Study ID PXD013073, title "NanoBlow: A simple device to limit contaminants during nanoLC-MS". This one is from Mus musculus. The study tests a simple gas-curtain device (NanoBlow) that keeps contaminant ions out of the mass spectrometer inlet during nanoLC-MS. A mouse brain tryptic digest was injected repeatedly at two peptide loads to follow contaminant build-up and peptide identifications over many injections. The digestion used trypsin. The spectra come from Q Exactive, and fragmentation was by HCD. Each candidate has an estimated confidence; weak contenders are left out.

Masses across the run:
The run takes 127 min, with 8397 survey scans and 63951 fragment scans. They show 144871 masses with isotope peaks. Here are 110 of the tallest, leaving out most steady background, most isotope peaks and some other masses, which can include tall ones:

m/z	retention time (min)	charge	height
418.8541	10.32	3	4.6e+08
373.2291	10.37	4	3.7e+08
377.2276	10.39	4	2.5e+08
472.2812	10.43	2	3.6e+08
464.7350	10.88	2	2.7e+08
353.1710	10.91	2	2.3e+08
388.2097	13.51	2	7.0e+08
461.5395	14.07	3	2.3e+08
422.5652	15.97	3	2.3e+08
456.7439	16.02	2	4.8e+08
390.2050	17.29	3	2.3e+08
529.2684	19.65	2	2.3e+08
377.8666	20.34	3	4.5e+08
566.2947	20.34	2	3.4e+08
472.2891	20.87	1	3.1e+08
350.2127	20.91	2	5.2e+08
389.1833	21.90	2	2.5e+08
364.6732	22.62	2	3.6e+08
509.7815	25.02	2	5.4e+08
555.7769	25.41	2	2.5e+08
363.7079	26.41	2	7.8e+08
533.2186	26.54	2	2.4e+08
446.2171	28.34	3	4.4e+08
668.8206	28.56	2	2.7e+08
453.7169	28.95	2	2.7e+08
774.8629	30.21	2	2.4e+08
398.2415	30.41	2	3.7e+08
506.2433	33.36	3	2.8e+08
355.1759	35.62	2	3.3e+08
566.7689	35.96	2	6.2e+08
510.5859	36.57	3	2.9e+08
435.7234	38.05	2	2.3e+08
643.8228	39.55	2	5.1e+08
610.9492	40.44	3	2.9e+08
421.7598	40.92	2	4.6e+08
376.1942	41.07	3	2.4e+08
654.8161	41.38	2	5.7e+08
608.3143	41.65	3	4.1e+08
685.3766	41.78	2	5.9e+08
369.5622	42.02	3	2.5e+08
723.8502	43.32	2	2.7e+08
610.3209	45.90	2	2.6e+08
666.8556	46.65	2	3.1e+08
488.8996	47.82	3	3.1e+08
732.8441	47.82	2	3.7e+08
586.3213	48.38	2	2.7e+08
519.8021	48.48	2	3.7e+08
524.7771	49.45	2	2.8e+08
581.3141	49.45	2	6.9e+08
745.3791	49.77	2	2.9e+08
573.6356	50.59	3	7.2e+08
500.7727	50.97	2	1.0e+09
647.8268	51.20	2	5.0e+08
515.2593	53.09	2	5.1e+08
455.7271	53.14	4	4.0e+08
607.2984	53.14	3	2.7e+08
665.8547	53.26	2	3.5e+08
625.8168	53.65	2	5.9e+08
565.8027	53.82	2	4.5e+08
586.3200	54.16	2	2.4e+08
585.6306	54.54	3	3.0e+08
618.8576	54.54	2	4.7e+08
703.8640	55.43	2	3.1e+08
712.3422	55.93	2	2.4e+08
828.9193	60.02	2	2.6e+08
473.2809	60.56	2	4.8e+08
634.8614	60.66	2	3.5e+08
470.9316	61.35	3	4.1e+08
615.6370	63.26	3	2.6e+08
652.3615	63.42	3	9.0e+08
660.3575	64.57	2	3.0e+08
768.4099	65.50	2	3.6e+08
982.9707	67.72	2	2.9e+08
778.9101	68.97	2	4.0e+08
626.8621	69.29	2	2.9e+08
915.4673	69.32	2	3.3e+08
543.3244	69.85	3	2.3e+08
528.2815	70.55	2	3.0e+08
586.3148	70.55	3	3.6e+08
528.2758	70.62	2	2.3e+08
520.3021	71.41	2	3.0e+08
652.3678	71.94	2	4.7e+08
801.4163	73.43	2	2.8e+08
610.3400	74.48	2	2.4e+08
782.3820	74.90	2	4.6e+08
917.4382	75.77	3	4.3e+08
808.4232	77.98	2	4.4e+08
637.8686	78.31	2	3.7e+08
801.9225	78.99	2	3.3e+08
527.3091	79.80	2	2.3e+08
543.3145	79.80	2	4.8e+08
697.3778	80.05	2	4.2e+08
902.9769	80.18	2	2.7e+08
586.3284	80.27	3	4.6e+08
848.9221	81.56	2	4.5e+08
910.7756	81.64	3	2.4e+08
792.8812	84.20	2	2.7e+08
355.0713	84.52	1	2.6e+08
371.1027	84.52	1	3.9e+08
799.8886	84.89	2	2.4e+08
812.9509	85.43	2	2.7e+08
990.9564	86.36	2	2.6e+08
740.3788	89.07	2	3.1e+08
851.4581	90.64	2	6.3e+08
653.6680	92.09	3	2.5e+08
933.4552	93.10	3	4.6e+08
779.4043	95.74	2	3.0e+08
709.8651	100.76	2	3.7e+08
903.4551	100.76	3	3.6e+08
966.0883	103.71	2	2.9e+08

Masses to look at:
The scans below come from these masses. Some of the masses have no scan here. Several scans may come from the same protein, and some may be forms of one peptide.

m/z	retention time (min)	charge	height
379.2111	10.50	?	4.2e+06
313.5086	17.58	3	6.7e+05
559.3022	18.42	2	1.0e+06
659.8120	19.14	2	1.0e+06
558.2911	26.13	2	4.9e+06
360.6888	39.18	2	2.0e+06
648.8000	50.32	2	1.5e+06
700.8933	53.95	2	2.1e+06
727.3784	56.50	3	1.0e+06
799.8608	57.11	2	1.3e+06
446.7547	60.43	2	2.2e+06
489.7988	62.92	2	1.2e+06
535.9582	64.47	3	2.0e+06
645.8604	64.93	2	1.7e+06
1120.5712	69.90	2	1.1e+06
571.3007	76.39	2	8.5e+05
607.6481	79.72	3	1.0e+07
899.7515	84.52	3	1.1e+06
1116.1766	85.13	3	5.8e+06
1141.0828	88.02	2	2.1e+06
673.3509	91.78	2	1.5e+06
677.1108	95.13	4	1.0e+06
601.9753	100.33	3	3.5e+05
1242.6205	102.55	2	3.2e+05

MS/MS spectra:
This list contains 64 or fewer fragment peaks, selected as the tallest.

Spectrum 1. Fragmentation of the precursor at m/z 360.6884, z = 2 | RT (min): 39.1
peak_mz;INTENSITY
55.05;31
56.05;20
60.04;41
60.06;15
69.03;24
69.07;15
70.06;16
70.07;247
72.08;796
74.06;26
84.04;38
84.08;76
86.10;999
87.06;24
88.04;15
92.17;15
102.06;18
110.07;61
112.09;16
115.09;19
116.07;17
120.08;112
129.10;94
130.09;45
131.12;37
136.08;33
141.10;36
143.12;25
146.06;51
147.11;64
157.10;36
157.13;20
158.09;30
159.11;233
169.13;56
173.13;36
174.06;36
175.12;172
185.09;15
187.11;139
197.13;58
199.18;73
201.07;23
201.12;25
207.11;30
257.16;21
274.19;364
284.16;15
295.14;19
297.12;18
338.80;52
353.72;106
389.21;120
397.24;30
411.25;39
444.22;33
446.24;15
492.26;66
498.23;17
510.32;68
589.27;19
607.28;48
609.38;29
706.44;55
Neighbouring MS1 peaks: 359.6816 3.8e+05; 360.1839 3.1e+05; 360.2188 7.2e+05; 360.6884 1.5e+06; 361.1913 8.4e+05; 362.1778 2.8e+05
Matches:
1. LMSGANK, fairly high
Peak assignments: imm S 60.04, imm K-NH3 84.08, imm L/I 86.10, imm N 87.06, y1-H2O 129.10, y1-NH3 130.09, y1 147.11, y6-H2O(2+) 295.14, y4 389.21, y6-H2O 589.27, y6 607.28

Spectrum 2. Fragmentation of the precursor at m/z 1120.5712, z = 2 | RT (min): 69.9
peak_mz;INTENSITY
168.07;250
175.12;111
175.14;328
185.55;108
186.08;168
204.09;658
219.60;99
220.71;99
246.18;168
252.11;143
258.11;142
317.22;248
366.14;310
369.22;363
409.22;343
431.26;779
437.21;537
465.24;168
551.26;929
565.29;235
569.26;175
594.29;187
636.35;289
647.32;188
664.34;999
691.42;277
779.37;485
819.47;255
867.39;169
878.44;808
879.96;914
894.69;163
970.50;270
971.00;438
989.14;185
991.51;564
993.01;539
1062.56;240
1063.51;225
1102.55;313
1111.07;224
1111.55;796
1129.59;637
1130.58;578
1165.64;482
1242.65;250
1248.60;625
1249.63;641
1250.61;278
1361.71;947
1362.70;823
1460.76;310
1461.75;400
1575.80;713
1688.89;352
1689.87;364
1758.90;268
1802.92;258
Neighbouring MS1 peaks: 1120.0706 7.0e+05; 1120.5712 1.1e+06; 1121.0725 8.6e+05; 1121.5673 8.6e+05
Matches:
1. NKDGHINVQ[+0.9840]ELGDVM[+15.9949]KQLGK, medium
Peak assignments: y3 317.22, b6-H2O 647.32, b7 779.37, y7 819.47, b8 878.44, y9 991.51, precursor-H2O(2+) 1111.55, b11 1249.63, y12 1362.70, y13 1461.75, y14 1575.80, y15 1688.89

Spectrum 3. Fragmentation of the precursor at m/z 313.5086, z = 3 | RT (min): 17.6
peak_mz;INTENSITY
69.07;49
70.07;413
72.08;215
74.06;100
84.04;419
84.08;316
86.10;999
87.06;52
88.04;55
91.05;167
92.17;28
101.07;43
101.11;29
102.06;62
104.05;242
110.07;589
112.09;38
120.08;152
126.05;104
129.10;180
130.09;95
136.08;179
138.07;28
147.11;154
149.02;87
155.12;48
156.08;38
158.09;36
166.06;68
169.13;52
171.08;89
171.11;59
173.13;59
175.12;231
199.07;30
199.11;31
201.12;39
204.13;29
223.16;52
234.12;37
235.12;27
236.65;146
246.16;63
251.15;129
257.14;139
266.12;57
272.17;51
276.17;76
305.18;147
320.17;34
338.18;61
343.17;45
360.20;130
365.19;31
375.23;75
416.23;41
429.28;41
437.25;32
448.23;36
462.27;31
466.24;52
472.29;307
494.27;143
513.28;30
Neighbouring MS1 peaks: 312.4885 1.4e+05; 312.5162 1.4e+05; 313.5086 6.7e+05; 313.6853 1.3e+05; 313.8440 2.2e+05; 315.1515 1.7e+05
Matches:
1. ESLHPVTR, high
Peak assignments: imm P 70.07, imm V 72.08, imm T 74.06, imm E-H2O 84.04, imm L/I 86.10, a1 102.06, imm H 110.07, imm R-NH3 112.09, y1-NH3 158.09, internal SL-CO 173.13, y1 175.12, b2-H2O 199.07, internal SL 201.12, internal LH-CO 223.16, internal HP 235.12, y4(2+) 236.65, internal LH 251.15, y2 276.17, y5(2+) 305.18, internal SLH-H2O 320.17, internal SLH 338.18, y3 375.23, y4 472.29

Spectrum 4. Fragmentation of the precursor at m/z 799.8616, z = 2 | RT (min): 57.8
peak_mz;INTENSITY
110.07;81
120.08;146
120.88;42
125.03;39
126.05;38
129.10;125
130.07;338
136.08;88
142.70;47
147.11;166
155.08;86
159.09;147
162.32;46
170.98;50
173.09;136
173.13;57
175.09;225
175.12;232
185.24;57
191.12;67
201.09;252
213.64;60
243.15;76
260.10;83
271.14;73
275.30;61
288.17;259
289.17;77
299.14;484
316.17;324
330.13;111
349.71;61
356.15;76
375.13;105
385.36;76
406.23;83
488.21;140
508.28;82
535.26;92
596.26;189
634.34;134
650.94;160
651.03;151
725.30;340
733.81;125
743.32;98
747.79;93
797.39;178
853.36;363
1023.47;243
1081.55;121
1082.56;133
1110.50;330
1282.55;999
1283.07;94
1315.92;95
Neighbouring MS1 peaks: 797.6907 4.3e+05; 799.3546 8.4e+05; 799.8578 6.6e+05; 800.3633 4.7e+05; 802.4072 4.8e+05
Matches: none found

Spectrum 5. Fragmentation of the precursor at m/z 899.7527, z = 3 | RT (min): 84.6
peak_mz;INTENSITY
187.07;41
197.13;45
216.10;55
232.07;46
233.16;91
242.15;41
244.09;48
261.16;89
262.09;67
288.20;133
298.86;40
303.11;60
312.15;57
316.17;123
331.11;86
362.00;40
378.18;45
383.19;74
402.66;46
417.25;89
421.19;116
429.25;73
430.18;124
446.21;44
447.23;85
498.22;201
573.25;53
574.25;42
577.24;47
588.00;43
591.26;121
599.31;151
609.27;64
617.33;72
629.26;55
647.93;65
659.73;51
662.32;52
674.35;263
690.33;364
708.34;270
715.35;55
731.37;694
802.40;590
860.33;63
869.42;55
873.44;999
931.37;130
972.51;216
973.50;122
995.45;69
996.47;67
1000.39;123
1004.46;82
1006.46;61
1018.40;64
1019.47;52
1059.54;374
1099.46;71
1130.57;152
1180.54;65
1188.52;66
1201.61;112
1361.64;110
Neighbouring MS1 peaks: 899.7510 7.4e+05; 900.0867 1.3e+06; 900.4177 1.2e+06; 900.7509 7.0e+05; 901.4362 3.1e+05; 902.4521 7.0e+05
Matches:
1. FIC[+57.0215]TSVPVDADMC[+57.0215]AASVAAGGAEELR, high
Peak assignments: internal DA 187.07, internal VP 197.13, internal C[+57.0215]A 232.07, a2 233.16, internal VAA 242.15, b2 261.16, internal C[+57.0215]T 262.09, y2 288.20, internal C[+57.0215]AA 303.11, internal PVD 312.15, internal PVDA 383.19, y3 417.25, b3 421.19, internal PVDAD 498.22, b5-H2O 591.26, y5-H2O 599.31, b5 609.27, y5 617.33, internal PVDADM 629.26, y6 674.35, b6-H2O 690.33, b6 708.34, y7 731.37, y8 802.40, y9 873.44, y10 972.51, y20(2+) 995.45, y11 1059.54, y12 1130.57, y13 1201.61, y14 1361.64

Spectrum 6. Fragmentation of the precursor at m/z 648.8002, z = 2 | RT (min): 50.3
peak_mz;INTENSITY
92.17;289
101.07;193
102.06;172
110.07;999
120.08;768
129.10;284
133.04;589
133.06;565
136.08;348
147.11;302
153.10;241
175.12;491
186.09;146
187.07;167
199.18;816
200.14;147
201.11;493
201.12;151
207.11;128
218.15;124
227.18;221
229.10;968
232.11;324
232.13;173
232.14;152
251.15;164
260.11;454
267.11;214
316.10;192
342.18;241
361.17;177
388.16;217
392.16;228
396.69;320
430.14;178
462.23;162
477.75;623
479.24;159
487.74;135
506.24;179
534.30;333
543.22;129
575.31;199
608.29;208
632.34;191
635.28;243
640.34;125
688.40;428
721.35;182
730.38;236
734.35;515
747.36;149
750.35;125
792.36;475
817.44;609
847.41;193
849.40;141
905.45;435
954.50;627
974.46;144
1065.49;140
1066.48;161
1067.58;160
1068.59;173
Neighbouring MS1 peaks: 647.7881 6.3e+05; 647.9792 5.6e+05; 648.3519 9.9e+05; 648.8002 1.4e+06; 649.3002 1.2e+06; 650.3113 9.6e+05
Matches:
1. GHDSPINAIC[+57.0215]VN, low
Peak assignments: imm H 110.07, imm C(cam) 133.04, y1 133.06, y2 232.13, b7(2+) 361.17, y3 392.16, b8(2+) 396.69, b8 792.36, b9 905.45, b10 1065.49

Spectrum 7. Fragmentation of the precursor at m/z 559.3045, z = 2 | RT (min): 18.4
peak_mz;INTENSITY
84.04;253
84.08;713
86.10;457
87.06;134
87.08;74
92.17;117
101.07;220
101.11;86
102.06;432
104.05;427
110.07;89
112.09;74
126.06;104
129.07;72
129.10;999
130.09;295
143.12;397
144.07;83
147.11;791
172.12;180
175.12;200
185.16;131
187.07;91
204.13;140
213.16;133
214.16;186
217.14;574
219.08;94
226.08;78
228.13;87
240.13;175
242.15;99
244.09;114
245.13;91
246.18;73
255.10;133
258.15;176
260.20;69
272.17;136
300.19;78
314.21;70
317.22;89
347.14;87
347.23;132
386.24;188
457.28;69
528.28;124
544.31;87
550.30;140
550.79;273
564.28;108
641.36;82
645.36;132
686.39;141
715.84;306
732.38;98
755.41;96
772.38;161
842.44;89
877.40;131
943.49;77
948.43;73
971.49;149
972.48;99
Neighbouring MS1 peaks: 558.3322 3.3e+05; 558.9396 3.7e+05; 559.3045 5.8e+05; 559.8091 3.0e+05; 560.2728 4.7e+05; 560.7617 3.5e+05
Matches:
1. RLEELNSEK, fairly high
Peak assignments: imm E-H2O 84.04, imm K-NH3 84.08, imm L/I 86.10, imm N 87.06, imm K 101.11, imm E 102.06, imm R-NH3 112.09, y1-H2O 129.10, y1-NH3 130.09, y1 147.11, y2-H2O 258.15, b4 528.28, precursor-NH3(2+) 550.79, b5 641.36, b6 755.41, b7 842.44, b8 971.49

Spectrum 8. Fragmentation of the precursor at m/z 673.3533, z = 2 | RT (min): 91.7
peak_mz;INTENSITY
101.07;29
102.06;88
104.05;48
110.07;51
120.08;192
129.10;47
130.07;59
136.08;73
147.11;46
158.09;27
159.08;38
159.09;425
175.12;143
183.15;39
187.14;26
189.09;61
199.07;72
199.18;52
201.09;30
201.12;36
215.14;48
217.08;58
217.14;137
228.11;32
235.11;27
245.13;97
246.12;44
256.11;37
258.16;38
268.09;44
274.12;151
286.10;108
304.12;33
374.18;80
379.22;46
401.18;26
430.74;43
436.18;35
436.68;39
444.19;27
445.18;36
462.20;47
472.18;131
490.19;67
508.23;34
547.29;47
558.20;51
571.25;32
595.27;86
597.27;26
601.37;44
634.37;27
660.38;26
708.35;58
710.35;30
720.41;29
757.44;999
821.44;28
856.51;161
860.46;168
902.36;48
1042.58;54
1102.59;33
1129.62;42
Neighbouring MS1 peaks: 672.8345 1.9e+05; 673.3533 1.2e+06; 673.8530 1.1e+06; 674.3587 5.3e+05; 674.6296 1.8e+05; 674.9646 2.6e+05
Matches:
1. DTSWVPISWVR, high
Peak assignments: y1-NH3 158.09, imm W 159.09, y1 175.12, a2 189.09, b2-H2O 199.07, internal IS 201.12, b2 217.08, internal SW-CO 246.12, internal SW-H2O 256.11, internal SW 274.12, b3-H2O 286.10, b3 304.12, y6(2+) 379.22, a4 462.20, b4-H2O 472.18, b4 490.19, y4 547.29, b5-H2O 571.25, y5 660.38, y6 757.44, y7 856.51, y8 1042.58, y9 1129.62
Probable second peptide in the scan: MLELPEAFLAGR, charge 2, m/z 673.85; its peaks: b2 245.13, b3 374.18, y6 634.37, y8 860.46, y10 1102.59

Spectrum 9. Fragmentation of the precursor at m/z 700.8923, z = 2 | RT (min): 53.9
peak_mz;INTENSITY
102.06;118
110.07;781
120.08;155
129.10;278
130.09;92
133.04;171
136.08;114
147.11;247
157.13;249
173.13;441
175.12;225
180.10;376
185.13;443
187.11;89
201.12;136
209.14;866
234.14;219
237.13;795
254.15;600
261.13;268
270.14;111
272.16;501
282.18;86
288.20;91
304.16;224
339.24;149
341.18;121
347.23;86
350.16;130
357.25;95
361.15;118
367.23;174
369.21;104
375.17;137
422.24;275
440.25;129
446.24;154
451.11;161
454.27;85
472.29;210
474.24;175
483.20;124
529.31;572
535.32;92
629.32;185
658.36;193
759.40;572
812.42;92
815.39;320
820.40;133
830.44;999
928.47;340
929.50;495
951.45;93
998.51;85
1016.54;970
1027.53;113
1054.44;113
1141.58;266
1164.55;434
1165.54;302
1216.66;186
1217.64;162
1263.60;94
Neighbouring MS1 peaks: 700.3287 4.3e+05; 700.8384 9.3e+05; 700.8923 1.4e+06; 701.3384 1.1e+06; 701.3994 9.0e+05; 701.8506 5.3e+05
Matches:
1. LASISVATEGPVTR, high
Peak assignments: imm E 102.06, a2 157.13, y1 175.12, b2 185.13, b3-H2O 254.15, b3 272.16, b4-H2O 367.23, b5-H2O 454.27, y4 472.29, y5 529.31, y6 658.36, y7 759.40, y8 830.44, y10 1016.54, y12 1216.66
Probable second peptide in the scan: IM[+15.9949]NVIGEPIDER, charge 2, m/z 701.36; its peaks: b2 261.13, y2 304.16, b3 375.17, b4 474.24, y5 629.32, y7 815.39, y8 928.47, y10 1141.58

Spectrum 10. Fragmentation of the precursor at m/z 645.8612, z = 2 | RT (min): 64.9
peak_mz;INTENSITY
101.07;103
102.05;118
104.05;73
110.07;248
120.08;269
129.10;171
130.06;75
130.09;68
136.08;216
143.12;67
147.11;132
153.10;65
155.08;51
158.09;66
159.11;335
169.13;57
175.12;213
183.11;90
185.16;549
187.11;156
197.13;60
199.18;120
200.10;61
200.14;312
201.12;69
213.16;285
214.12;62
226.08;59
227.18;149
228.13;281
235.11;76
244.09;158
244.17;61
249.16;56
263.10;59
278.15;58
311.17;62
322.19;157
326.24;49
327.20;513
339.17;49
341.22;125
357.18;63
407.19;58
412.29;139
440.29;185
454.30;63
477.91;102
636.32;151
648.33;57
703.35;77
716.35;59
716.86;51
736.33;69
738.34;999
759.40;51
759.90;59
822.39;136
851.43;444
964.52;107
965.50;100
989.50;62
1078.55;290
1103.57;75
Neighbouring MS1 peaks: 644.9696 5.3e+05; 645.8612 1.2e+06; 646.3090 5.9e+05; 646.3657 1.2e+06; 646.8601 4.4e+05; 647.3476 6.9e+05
Matches:
1. LVNILPYESSR, high
Peak assignments: imm E 102.05, imm Y 136.08, y1-NH3 158.09, y1 175.12, a2 185.16, internal IL-CO 199.18, internal NI-CO 200.14, b2 213.16, internal VN 214.12, internal IL 227.18, internal NI 228.13, b3 327.20, internal NIL 341.22, a4 412.29, b4 440.29, y6 738.34, y7 851.43, y8 964.52, y9 1078.55

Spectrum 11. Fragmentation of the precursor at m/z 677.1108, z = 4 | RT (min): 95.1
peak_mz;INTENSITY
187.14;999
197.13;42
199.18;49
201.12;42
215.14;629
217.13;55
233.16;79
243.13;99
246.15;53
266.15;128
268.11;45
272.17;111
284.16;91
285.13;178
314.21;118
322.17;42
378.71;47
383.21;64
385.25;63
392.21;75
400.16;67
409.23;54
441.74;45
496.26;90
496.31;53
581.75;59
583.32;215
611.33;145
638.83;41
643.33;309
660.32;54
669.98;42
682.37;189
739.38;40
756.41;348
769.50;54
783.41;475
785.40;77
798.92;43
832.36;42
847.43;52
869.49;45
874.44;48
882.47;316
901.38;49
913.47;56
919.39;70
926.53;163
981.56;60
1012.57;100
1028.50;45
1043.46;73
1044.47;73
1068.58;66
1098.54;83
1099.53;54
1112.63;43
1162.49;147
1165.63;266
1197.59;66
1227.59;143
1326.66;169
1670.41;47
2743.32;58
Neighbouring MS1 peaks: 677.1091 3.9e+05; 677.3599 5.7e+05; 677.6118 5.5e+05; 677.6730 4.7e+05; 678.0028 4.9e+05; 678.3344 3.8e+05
Matches:
1. TLVALFTDHQWVEPSVVTADLHAR, high
Peak assignments: a2 187.14, b2-H2O 197.13, internal VT 201.12, b2 215.14, y2 246.15, internal PSV-H2O 266.15, internal PSV 284.16, b3 314.21, y3 383.21, b4 385.25, y7(2+) 392.21, y8(2+) 441.74, y4 496.31, y11(2+) 583.32, y5 611.33, y12-H2O(2+) 638.83, y6 682.37, y7 783.41, y8 882.47, y9 981.56, y10 1068.58, y11 1165.63

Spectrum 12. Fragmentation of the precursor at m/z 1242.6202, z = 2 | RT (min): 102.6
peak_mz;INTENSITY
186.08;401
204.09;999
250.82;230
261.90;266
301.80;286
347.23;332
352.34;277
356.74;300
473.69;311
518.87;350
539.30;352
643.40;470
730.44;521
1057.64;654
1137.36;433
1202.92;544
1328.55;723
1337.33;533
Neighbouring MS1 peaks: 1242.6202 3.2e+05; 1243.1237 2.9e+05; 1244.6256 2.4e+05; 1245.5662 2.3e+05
Matches:
1. SC[+57.0215]YSLADQLELNPDFSRPSKR via the M+1 peak, low
Peak assignments: y5 643.40, y6 730.44

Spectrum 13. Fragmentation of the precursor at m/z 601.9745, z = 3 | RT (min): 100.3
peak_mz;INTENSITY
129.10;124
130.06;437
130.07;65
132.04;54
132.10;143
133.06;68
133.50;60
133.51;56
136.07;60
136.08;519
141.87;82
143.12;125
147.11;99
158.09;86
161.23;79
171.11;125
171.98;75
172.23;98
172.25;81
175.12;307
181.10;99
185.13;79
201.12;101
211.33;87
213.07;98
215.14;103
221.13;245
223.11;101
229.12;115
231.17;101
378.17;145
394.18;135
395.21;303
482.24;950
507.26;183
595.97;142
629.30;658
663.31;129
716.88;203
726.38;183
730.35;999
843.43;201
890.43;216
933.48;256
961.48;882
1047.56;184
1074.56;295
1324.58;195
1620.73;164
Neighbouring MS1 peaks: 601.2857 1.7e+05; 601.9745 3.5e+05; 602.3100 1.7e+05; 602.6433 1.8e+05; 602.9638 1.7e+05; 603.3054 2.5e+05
Matches:
1. C[+39.9949]PLPRPWALTFSYGR, medium
Peak assignments: imm Y 136.08, y1-NH3 158.09, y1 175.12, internal AL 185.13, a2 213.07, internal LT 215.14, y3-NH3 378.17, y3 395.21, y4 482.24, precursor-H2O(3+) 595.97, y5 629.30, y12-H2O(2+) 716.88, y6 730.35, y7 843.43, b7 890.43, a8 933.48, b8 961.48, b9 1074.56

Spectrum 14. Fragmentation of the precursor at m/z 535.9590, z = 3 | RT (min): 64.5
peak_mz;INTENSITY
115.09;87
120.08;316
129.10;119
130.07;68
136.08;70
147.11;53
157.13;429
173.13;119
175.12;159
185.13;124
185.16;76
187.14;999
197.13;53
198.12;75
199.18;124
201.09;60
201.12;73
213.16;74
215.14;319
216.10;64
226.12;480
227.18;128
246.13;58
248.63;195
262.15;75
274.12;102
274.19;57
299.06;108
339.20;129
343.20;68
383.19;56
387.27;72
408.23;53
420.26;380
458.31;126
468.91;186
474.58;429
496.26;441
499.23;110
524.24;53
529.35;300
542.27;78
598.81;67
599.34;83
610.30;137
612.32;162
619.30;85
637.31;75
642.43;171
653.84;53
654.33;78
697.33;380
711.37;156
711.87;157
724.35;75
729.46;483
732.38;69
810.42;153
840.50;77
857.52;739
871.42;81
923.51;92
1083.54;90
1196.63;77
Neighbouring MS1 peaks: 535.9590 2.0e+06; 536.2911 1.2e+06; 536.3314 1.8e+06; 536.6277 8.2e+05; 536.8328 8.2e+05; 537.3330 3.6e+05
Matches:
1. ALPQIC[+57.0215]LLSNPHSR, high
Peak assignments: a2 157.13, y1 175.12, b2 185.13, y4(2+) 248.63, y2 262.15, internal LPQ 339.20, y12(3+) 474.58, y4 496.26, internal PQIC[+57.0215] 499.23, y9(2+) 542.27, y10(2+) 598.81, y5 610.30, internal PQIC[+57.0215]L 612.32, y11-H2O(2+) 653.84, y11-NH3(2+) 654.33, y6 697.33, y12(2+) 711.37, y12(2+) M+1 711.87, y7 810.42, y8 923.51, y9 1083.54

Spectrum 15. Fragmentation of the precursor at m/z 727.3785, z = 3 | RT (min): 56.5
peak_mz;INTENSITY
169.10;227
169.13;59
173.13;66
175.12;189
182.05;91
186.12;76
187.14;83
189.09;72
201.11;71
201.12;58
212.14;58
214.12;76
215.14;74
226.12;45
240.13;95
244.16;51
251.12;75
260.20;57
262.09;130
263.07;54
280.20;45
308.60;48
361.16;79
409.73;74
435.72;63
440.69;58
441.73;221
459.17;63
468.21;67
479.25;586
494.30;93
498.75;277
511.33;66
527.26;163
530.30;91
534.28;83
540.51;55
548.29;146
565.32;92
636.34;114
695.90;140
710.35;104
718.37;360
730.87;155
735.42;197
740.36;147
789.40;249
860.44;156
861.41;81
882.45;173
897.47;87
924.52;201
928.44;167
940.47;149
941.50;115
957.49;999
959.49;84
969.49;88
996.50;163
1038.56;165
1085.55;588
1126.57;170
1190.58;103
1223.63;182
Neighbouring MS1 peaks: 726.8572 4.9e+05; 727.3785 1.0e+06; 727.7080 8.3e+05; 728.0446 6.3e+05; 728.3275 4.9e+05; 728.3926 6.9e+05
Matches:
1. GGLHTVAVM[+15.9949]NVGAPAAGMNAAVR, high
Peak assignments: internal AP 169.10, internal TV-CO 173.13, y1 175.12, internal NV-CO 186.12, internal TV 201.12, internal NV 214.12, internal GAP 226.12, internal APA 240.13, internal M[+15.9949]N 262.09, internal VM[+15.9949]N 361.16, b9(2+) 441.73, y10(2+) 479.25, b10(2+) 498.75, y5 530.30, b11(2+) 548.29, b7 636.34, y7 718.37, b8 735.42, y8 789.40, y9 860.44, b9 882.45, y10-NH3 940.47, y10 957.49, b10 996.50, y12 1085.55, b13 1223.63

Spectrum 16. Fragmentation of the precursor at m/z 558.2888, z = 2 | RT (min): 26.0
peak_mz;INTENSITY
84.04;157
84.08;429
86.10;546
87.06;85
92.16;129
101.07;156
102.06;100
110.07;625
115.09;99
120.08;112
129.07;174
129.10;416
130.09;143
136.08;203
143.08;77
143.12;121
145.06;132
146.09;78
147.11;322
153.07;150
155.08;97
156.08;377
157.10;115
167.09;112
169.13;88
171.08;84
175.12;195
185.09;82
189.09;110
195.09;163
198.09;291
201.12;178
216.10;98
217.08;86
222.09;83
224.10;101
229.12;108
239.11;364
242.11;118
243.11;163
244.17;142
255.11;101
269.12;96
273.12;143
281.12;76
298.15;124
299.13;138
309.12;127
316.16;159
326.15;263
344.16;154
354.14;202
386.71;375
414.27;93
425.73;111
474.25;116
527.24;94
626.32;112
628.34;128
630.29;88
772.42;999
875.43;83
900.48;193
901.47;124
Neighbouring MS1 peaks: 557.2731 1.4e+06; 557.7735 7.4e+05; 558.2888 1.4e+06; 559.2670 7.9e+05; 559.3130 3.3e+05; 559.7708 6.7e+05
Matches:
1. GSAGAPSVENVK, fairly high
Peak assignments: imm E-H2O 84.04, imm K-NH3 84.08, imm N 87.06, imm E 102.06, y1-H2O 129.10, y1-NH3 130.09, b2 145.06, y1 147.11, b3-H2O 198.09, b3 216.10, b4-H2O 255.11, b4 273.12, a5 316.16, b5-H2O 326.15, b5 344.16, y7(2+) 386.71, internal PSVEN 527.24, internal PSVENV 626.32, y7 772.42, y9 900.48

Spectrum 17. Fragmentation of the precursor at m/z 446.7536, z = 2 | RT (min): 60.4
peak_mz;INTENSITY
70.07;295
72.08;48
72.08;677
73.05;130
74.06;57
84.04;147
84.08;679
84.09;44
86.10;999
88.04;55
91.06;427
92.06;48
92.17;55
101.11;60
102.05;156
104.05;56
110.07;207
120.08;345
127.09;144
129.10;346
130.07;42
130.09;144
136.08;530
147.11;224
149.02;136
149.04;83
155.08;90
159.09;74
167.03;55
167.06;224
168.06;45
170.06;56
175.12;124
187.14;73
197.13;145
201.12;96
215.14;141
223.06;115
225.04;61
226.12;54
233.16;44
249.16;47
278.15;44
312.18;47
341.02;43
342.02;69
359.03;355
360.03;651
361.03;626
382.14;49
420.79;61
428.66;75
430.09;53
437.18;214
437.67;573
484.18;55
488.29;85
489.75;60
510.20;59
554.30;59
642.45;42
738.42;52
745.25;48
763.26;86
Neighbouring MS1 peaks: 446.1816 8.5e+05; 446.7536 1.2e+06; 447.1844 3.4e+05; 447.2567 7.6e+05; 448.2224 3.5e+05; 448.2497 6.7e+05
Matches:
1. GPALLEHR, low
Peak assignments: imm P 70.07, imm E-H2O 84.04, imm L/I 86.10, imm E 102.05, imm H 110.07, a2 127.09, b2 155.08, y1 175.12, b3 226.12, y2 312.18, y4 554.30, y6 738.42

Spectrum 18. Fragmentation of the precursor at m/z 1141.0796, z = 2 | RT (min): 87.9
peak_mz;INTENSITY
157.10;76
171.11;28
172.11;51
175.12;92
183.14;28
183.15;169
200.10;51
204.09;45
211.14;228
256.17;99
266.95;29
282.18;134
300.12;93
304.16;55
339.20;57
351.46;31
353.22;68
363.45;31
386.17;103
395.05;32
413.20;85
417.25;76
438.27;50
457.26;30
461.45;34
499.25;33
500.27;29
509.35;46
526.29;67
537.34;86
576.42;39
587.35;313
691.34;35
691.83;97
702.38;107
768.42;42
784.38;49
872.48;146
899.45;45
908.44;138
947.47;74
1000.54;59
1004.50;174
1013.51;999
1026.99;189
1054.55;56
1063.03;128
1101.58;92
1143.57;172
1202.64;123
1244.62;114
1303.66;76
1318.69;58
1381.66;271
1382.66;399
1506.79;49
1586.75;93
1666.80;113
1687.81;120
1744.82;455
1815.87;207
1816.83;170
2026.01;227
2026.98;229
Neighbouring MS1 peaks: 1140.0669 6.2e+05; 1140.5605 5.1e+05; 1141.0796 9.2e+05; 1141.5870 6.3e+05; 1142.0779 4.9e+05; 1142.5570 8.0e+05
Matches:
1. GVVPLAGTD[-18.0106]GETTTQGLDGLLER, medium
2. GVVPLAGTDGE[-18.0106]TTTQGLDGLLER, very low
These differ only in where the modification sits.
Peak assignments (top candidate): b2 157.10, internal GL 171.11, y1 175.12, internal PL-CO 183.15, internal PL 211.14, b3 256.17, internal PLA 282.18, y2 304.16, internal PLAG 339.20, b4 353.22, y3 417.25, a6 509.35, b6 537.34, y5 587.35, y6 702.38, y8 872.48, y18(2+) 908.44, y9 1000.54, y20-H2O(2+) 1004.50, y20(2+) 1013.51, y21(2+) 1063.03, y10 1101.58, y11 1202.64, y15 1586.75, y16 1687.81, y17 1744.82, y18 1815.87, y20 2026.01

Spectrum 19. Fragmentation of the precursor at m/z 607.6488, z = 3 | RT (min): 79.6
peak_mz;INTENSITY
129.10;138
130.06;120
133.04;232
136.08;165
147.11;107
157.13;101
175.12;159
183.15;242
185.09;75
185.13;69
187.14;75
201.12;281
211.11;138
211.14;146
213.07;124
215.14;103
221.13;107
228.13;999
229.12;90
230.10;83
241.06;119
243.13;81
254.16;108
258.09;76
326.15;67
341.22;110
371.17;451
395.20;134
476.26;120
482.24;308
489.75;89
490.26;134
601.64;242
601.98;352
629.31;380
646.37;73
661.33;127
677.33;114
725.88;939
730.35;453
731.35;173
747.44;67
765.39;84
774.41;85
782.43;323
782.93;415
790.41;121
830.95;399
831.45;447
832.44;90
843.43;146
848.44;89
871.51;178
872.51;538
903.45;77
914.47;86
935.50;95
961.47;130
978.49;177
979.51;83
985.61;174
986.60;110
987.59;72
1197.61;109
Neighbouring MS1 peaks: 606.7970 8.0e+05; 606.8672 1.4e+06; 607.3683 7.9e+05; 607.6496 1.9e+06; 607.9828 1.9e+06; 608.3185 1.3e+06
Matches:
1. C[+57.0215]PLPRPWALTFSYGR, high
Peak assignments: a1 133.04, imm Y 136.08, internal AL-CO 157.13, y1 175.12, internal PL-CO 183.15, internal AL 185.13, internal LT-CO 187.14, internal PL 211.14, internal LT 215.14, a2 230.10, internal PR 254.16, b2 258.09, b3 371.17, y3 395.20, y4 482.24, b8(2+) 489.75, precursor-H2O(3+) 601.64, precursor-NH3(3+) 601.98, y5 629.31, y12(2+) 725.88, y6 730.35, y13(2+) 782.43, y13(2+) M+1 782.93, y14(2+) 830.95, y14(2+) M+1 831.45, y7 843.43, y8 914.47, b8-NH3 961.47, b8 978.49, y10 1197.61

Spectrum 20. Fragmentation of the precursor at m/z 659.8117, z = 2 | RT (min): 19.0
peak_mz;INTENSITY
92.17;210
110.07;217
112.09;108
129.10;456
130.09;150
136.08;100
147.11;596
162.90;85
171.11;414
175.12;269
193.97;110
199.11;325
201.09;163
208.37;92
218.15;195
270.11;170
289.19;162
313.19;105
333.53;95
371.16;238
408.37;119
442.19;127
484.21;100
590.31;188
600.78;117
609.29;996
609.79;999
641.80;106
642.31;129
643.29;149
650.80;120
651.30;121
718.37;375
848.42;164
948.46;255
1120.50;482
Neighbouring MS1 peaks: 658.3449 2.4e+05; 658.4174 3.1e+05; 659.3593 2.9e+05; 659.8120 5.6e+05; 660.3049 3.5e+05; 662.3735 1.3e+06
Matches:
1. TPGDTEGATAEAAK, high
Peak assignments: y1-H2O 129.10, y1-NH3 130.09, y1 147.11, a2 171.11, b2 199.11, internal AE 201.09, y2 218.15, internal PGD 270.11, y3 289.19, b4 371.16, y6 590.31, y13-NH3(2+) 600.78, y13(2+) 609.29, y13(2+) M+1 609.79, precursor-H2O(2+) 650.80, precursor-NH3(2+) 651.30, y8 718.37, y10 948.46, y12 1120.50

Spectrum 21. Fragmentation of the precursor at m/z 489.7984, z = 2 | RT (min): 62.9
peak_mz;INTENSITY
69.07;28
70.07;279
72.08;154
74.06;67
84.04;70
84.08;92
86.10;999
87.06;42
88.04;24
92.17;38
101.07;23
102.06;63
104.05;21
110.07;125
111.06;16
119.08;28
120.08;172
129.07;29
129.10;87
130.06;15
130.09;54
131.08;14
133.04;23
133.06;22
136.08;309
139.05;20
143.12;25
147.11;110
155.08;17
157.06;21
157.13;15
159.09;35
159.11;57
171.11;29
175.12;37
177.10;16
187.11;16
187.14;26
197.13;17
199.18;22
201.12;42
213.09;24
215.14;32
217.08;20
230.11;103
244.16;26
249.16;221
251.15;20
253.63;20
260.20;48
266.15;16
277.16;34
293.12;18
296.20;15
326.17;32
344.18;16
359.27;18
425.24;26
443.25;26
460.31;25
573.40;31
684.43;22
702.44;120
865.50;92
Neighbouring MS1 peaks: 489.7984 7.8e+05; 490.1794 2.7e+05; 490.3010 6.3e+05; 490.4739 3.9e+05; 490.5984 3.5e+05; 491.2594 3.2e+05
Matches:
1. IYELTVLK, high
Peak assignments: imm V 72.08, imm T 74.06, imm E-H2O 84.04, imm K-NH3 84.08, imm L/I 86.10, imm E 102.06, y1-H2O 129.10, y1-NH3 130.09, imm Y 136.08, y1 147.11, internal LT-CO 187.14, internal LT-H2O 197.13, internal TV 201.12, internal LT 215.14, a2 249.16, y2 260.20, b2 277.16, internal YE 293.12, internal ELT-H2O 326.17, internal ELT 344.18, y3 359.27, internal ELTV 443.25, y4 460.31, y5 573.40, y6-H2O 684.43, y6 702.44, y7 865.50

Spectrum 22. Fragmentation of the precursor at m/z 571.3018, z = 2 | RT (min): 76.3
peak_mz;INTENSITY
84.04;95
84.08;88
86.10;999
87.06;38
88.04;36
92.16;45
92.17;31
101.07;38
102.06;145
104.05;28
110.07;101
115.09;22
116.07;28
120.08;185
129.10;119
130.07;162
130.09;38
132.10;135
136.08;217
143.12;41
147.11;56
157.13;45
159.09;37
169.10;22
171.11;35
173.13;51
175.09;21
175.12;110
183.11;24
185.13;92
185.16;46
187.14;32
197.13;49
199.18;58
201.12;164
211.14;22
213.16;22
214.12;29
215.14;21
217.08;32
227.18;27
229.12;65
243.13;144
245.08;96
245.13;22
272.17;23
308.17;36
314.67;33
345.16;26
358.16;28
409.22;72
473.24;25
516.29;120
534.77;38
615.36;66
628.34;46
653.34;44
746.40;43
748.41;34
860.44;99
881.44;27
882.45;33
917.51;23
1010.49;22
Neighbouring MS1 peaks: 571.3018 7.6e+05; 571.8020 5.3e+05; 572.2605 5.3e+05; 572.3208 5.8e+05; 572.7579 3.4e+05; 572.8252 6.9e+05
Matches:
1. LGHTPFLDEL, high
Peak assignments: imm E-H2O 84.04, imm L/I 86.10, imm D 88.04, imm E 102.06, imm H 110.07, imm F 120.08, y1 132.10, a2 143.12, b2 171.11, internal LD-CO 201.12, internal DE-CO 217.08, internal LD 229.12, y2-H2O 243.13, internal DE 245.08, internal PF 245.13, b3 308.17, y3-H2O 358.16, b4 409.22, b6 653.34, b7-H2O 748.41, b8 881.44, b9 1010.49

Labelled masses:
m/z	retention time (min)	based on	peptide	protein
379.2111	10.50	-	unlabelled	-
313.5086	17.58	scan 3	ESLHPVTR	Rnf214
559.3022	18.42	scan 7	RLEELNSEK	Agl
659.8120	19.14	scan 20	TPGDTEGATAEAAK	Cttnbp2
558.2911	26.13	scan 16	GSAGAPSVENVK	Ppm1a
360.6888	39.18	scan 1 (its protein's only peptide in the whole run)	LMSGANK	Erich2 (rests on one peptide)
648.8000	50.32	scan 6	GHDSPINAIC[+57.0215]VN (uncertain)	Kif21a, if the peptide is right
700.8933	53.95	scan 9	LASISVATEGPVTR	Cttnbp2
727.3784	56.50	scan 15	GGLHTVAVM[+15.9949]NVGAPAAGMNAAVR	Pfkm
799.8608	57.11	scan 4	unlabelled	-
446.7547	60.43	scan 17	GPALLEHR (only a guess)	Slc6a9, if the peptide is right
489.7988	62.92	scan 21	IYELTVLK	Celf4 (or a close relative)
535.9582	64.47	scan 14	ALPQIC[+57.0215]LLSNPHSR	Ngef
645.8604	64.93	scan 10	LVNILPYESSR	Ptprs
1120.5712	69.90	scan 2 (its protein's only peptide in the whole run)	NKDGHINVQ[+0.9840]ELGDVM[+15.9949]KQLGK (uncertain)	Calm5, if the peptide is right (rests on one peptide)
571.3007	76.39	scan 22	LGHTPFLDEL	Uqcrc2
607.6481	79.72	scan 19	C[+57.0215]PLPRPWALTFSYGR	Aldoc
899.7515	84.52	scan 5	FIC[+57.0215]TSVPVDADMC[+57.0215]AASVAAGGAEELR	Nptx1
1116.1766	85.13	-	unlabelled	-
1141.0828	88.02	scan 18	GVVPLAGTD[-18.0106]GETTTQGLDGLLER (site uncertain)	Aldoc
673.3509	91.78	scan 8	DTSWVPISWVR	Mpp3
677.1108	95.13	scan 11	TLVALFTDHQWVEPSVVTADLHAR	Nlgn3
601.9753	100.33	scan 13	C[+39.9949]PLPRPWALTFSYGR (uncertain)	Aldoc, if the peptide is right
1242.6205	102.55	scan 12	SC[+57.0215]YSLADQLELNPDFSRPSKR via the M+1 peak (uncertain)	Agl, if the peptide is right

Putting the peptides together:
- Scans 9 and 20: 2 peptides of Cortactin-binding protein 2 (Cttnbp2, B9EJA2). These scans cover residues 15-28 and 289-302 of its 1648 residues.
- Scans 18 and 19: 2 peptides of Fructose-bisphosphate aldolase C (Aldoc, P05063). These scans cover residues 112-134 and 290-304 of its 363 residues. Scan 13 may belong here too.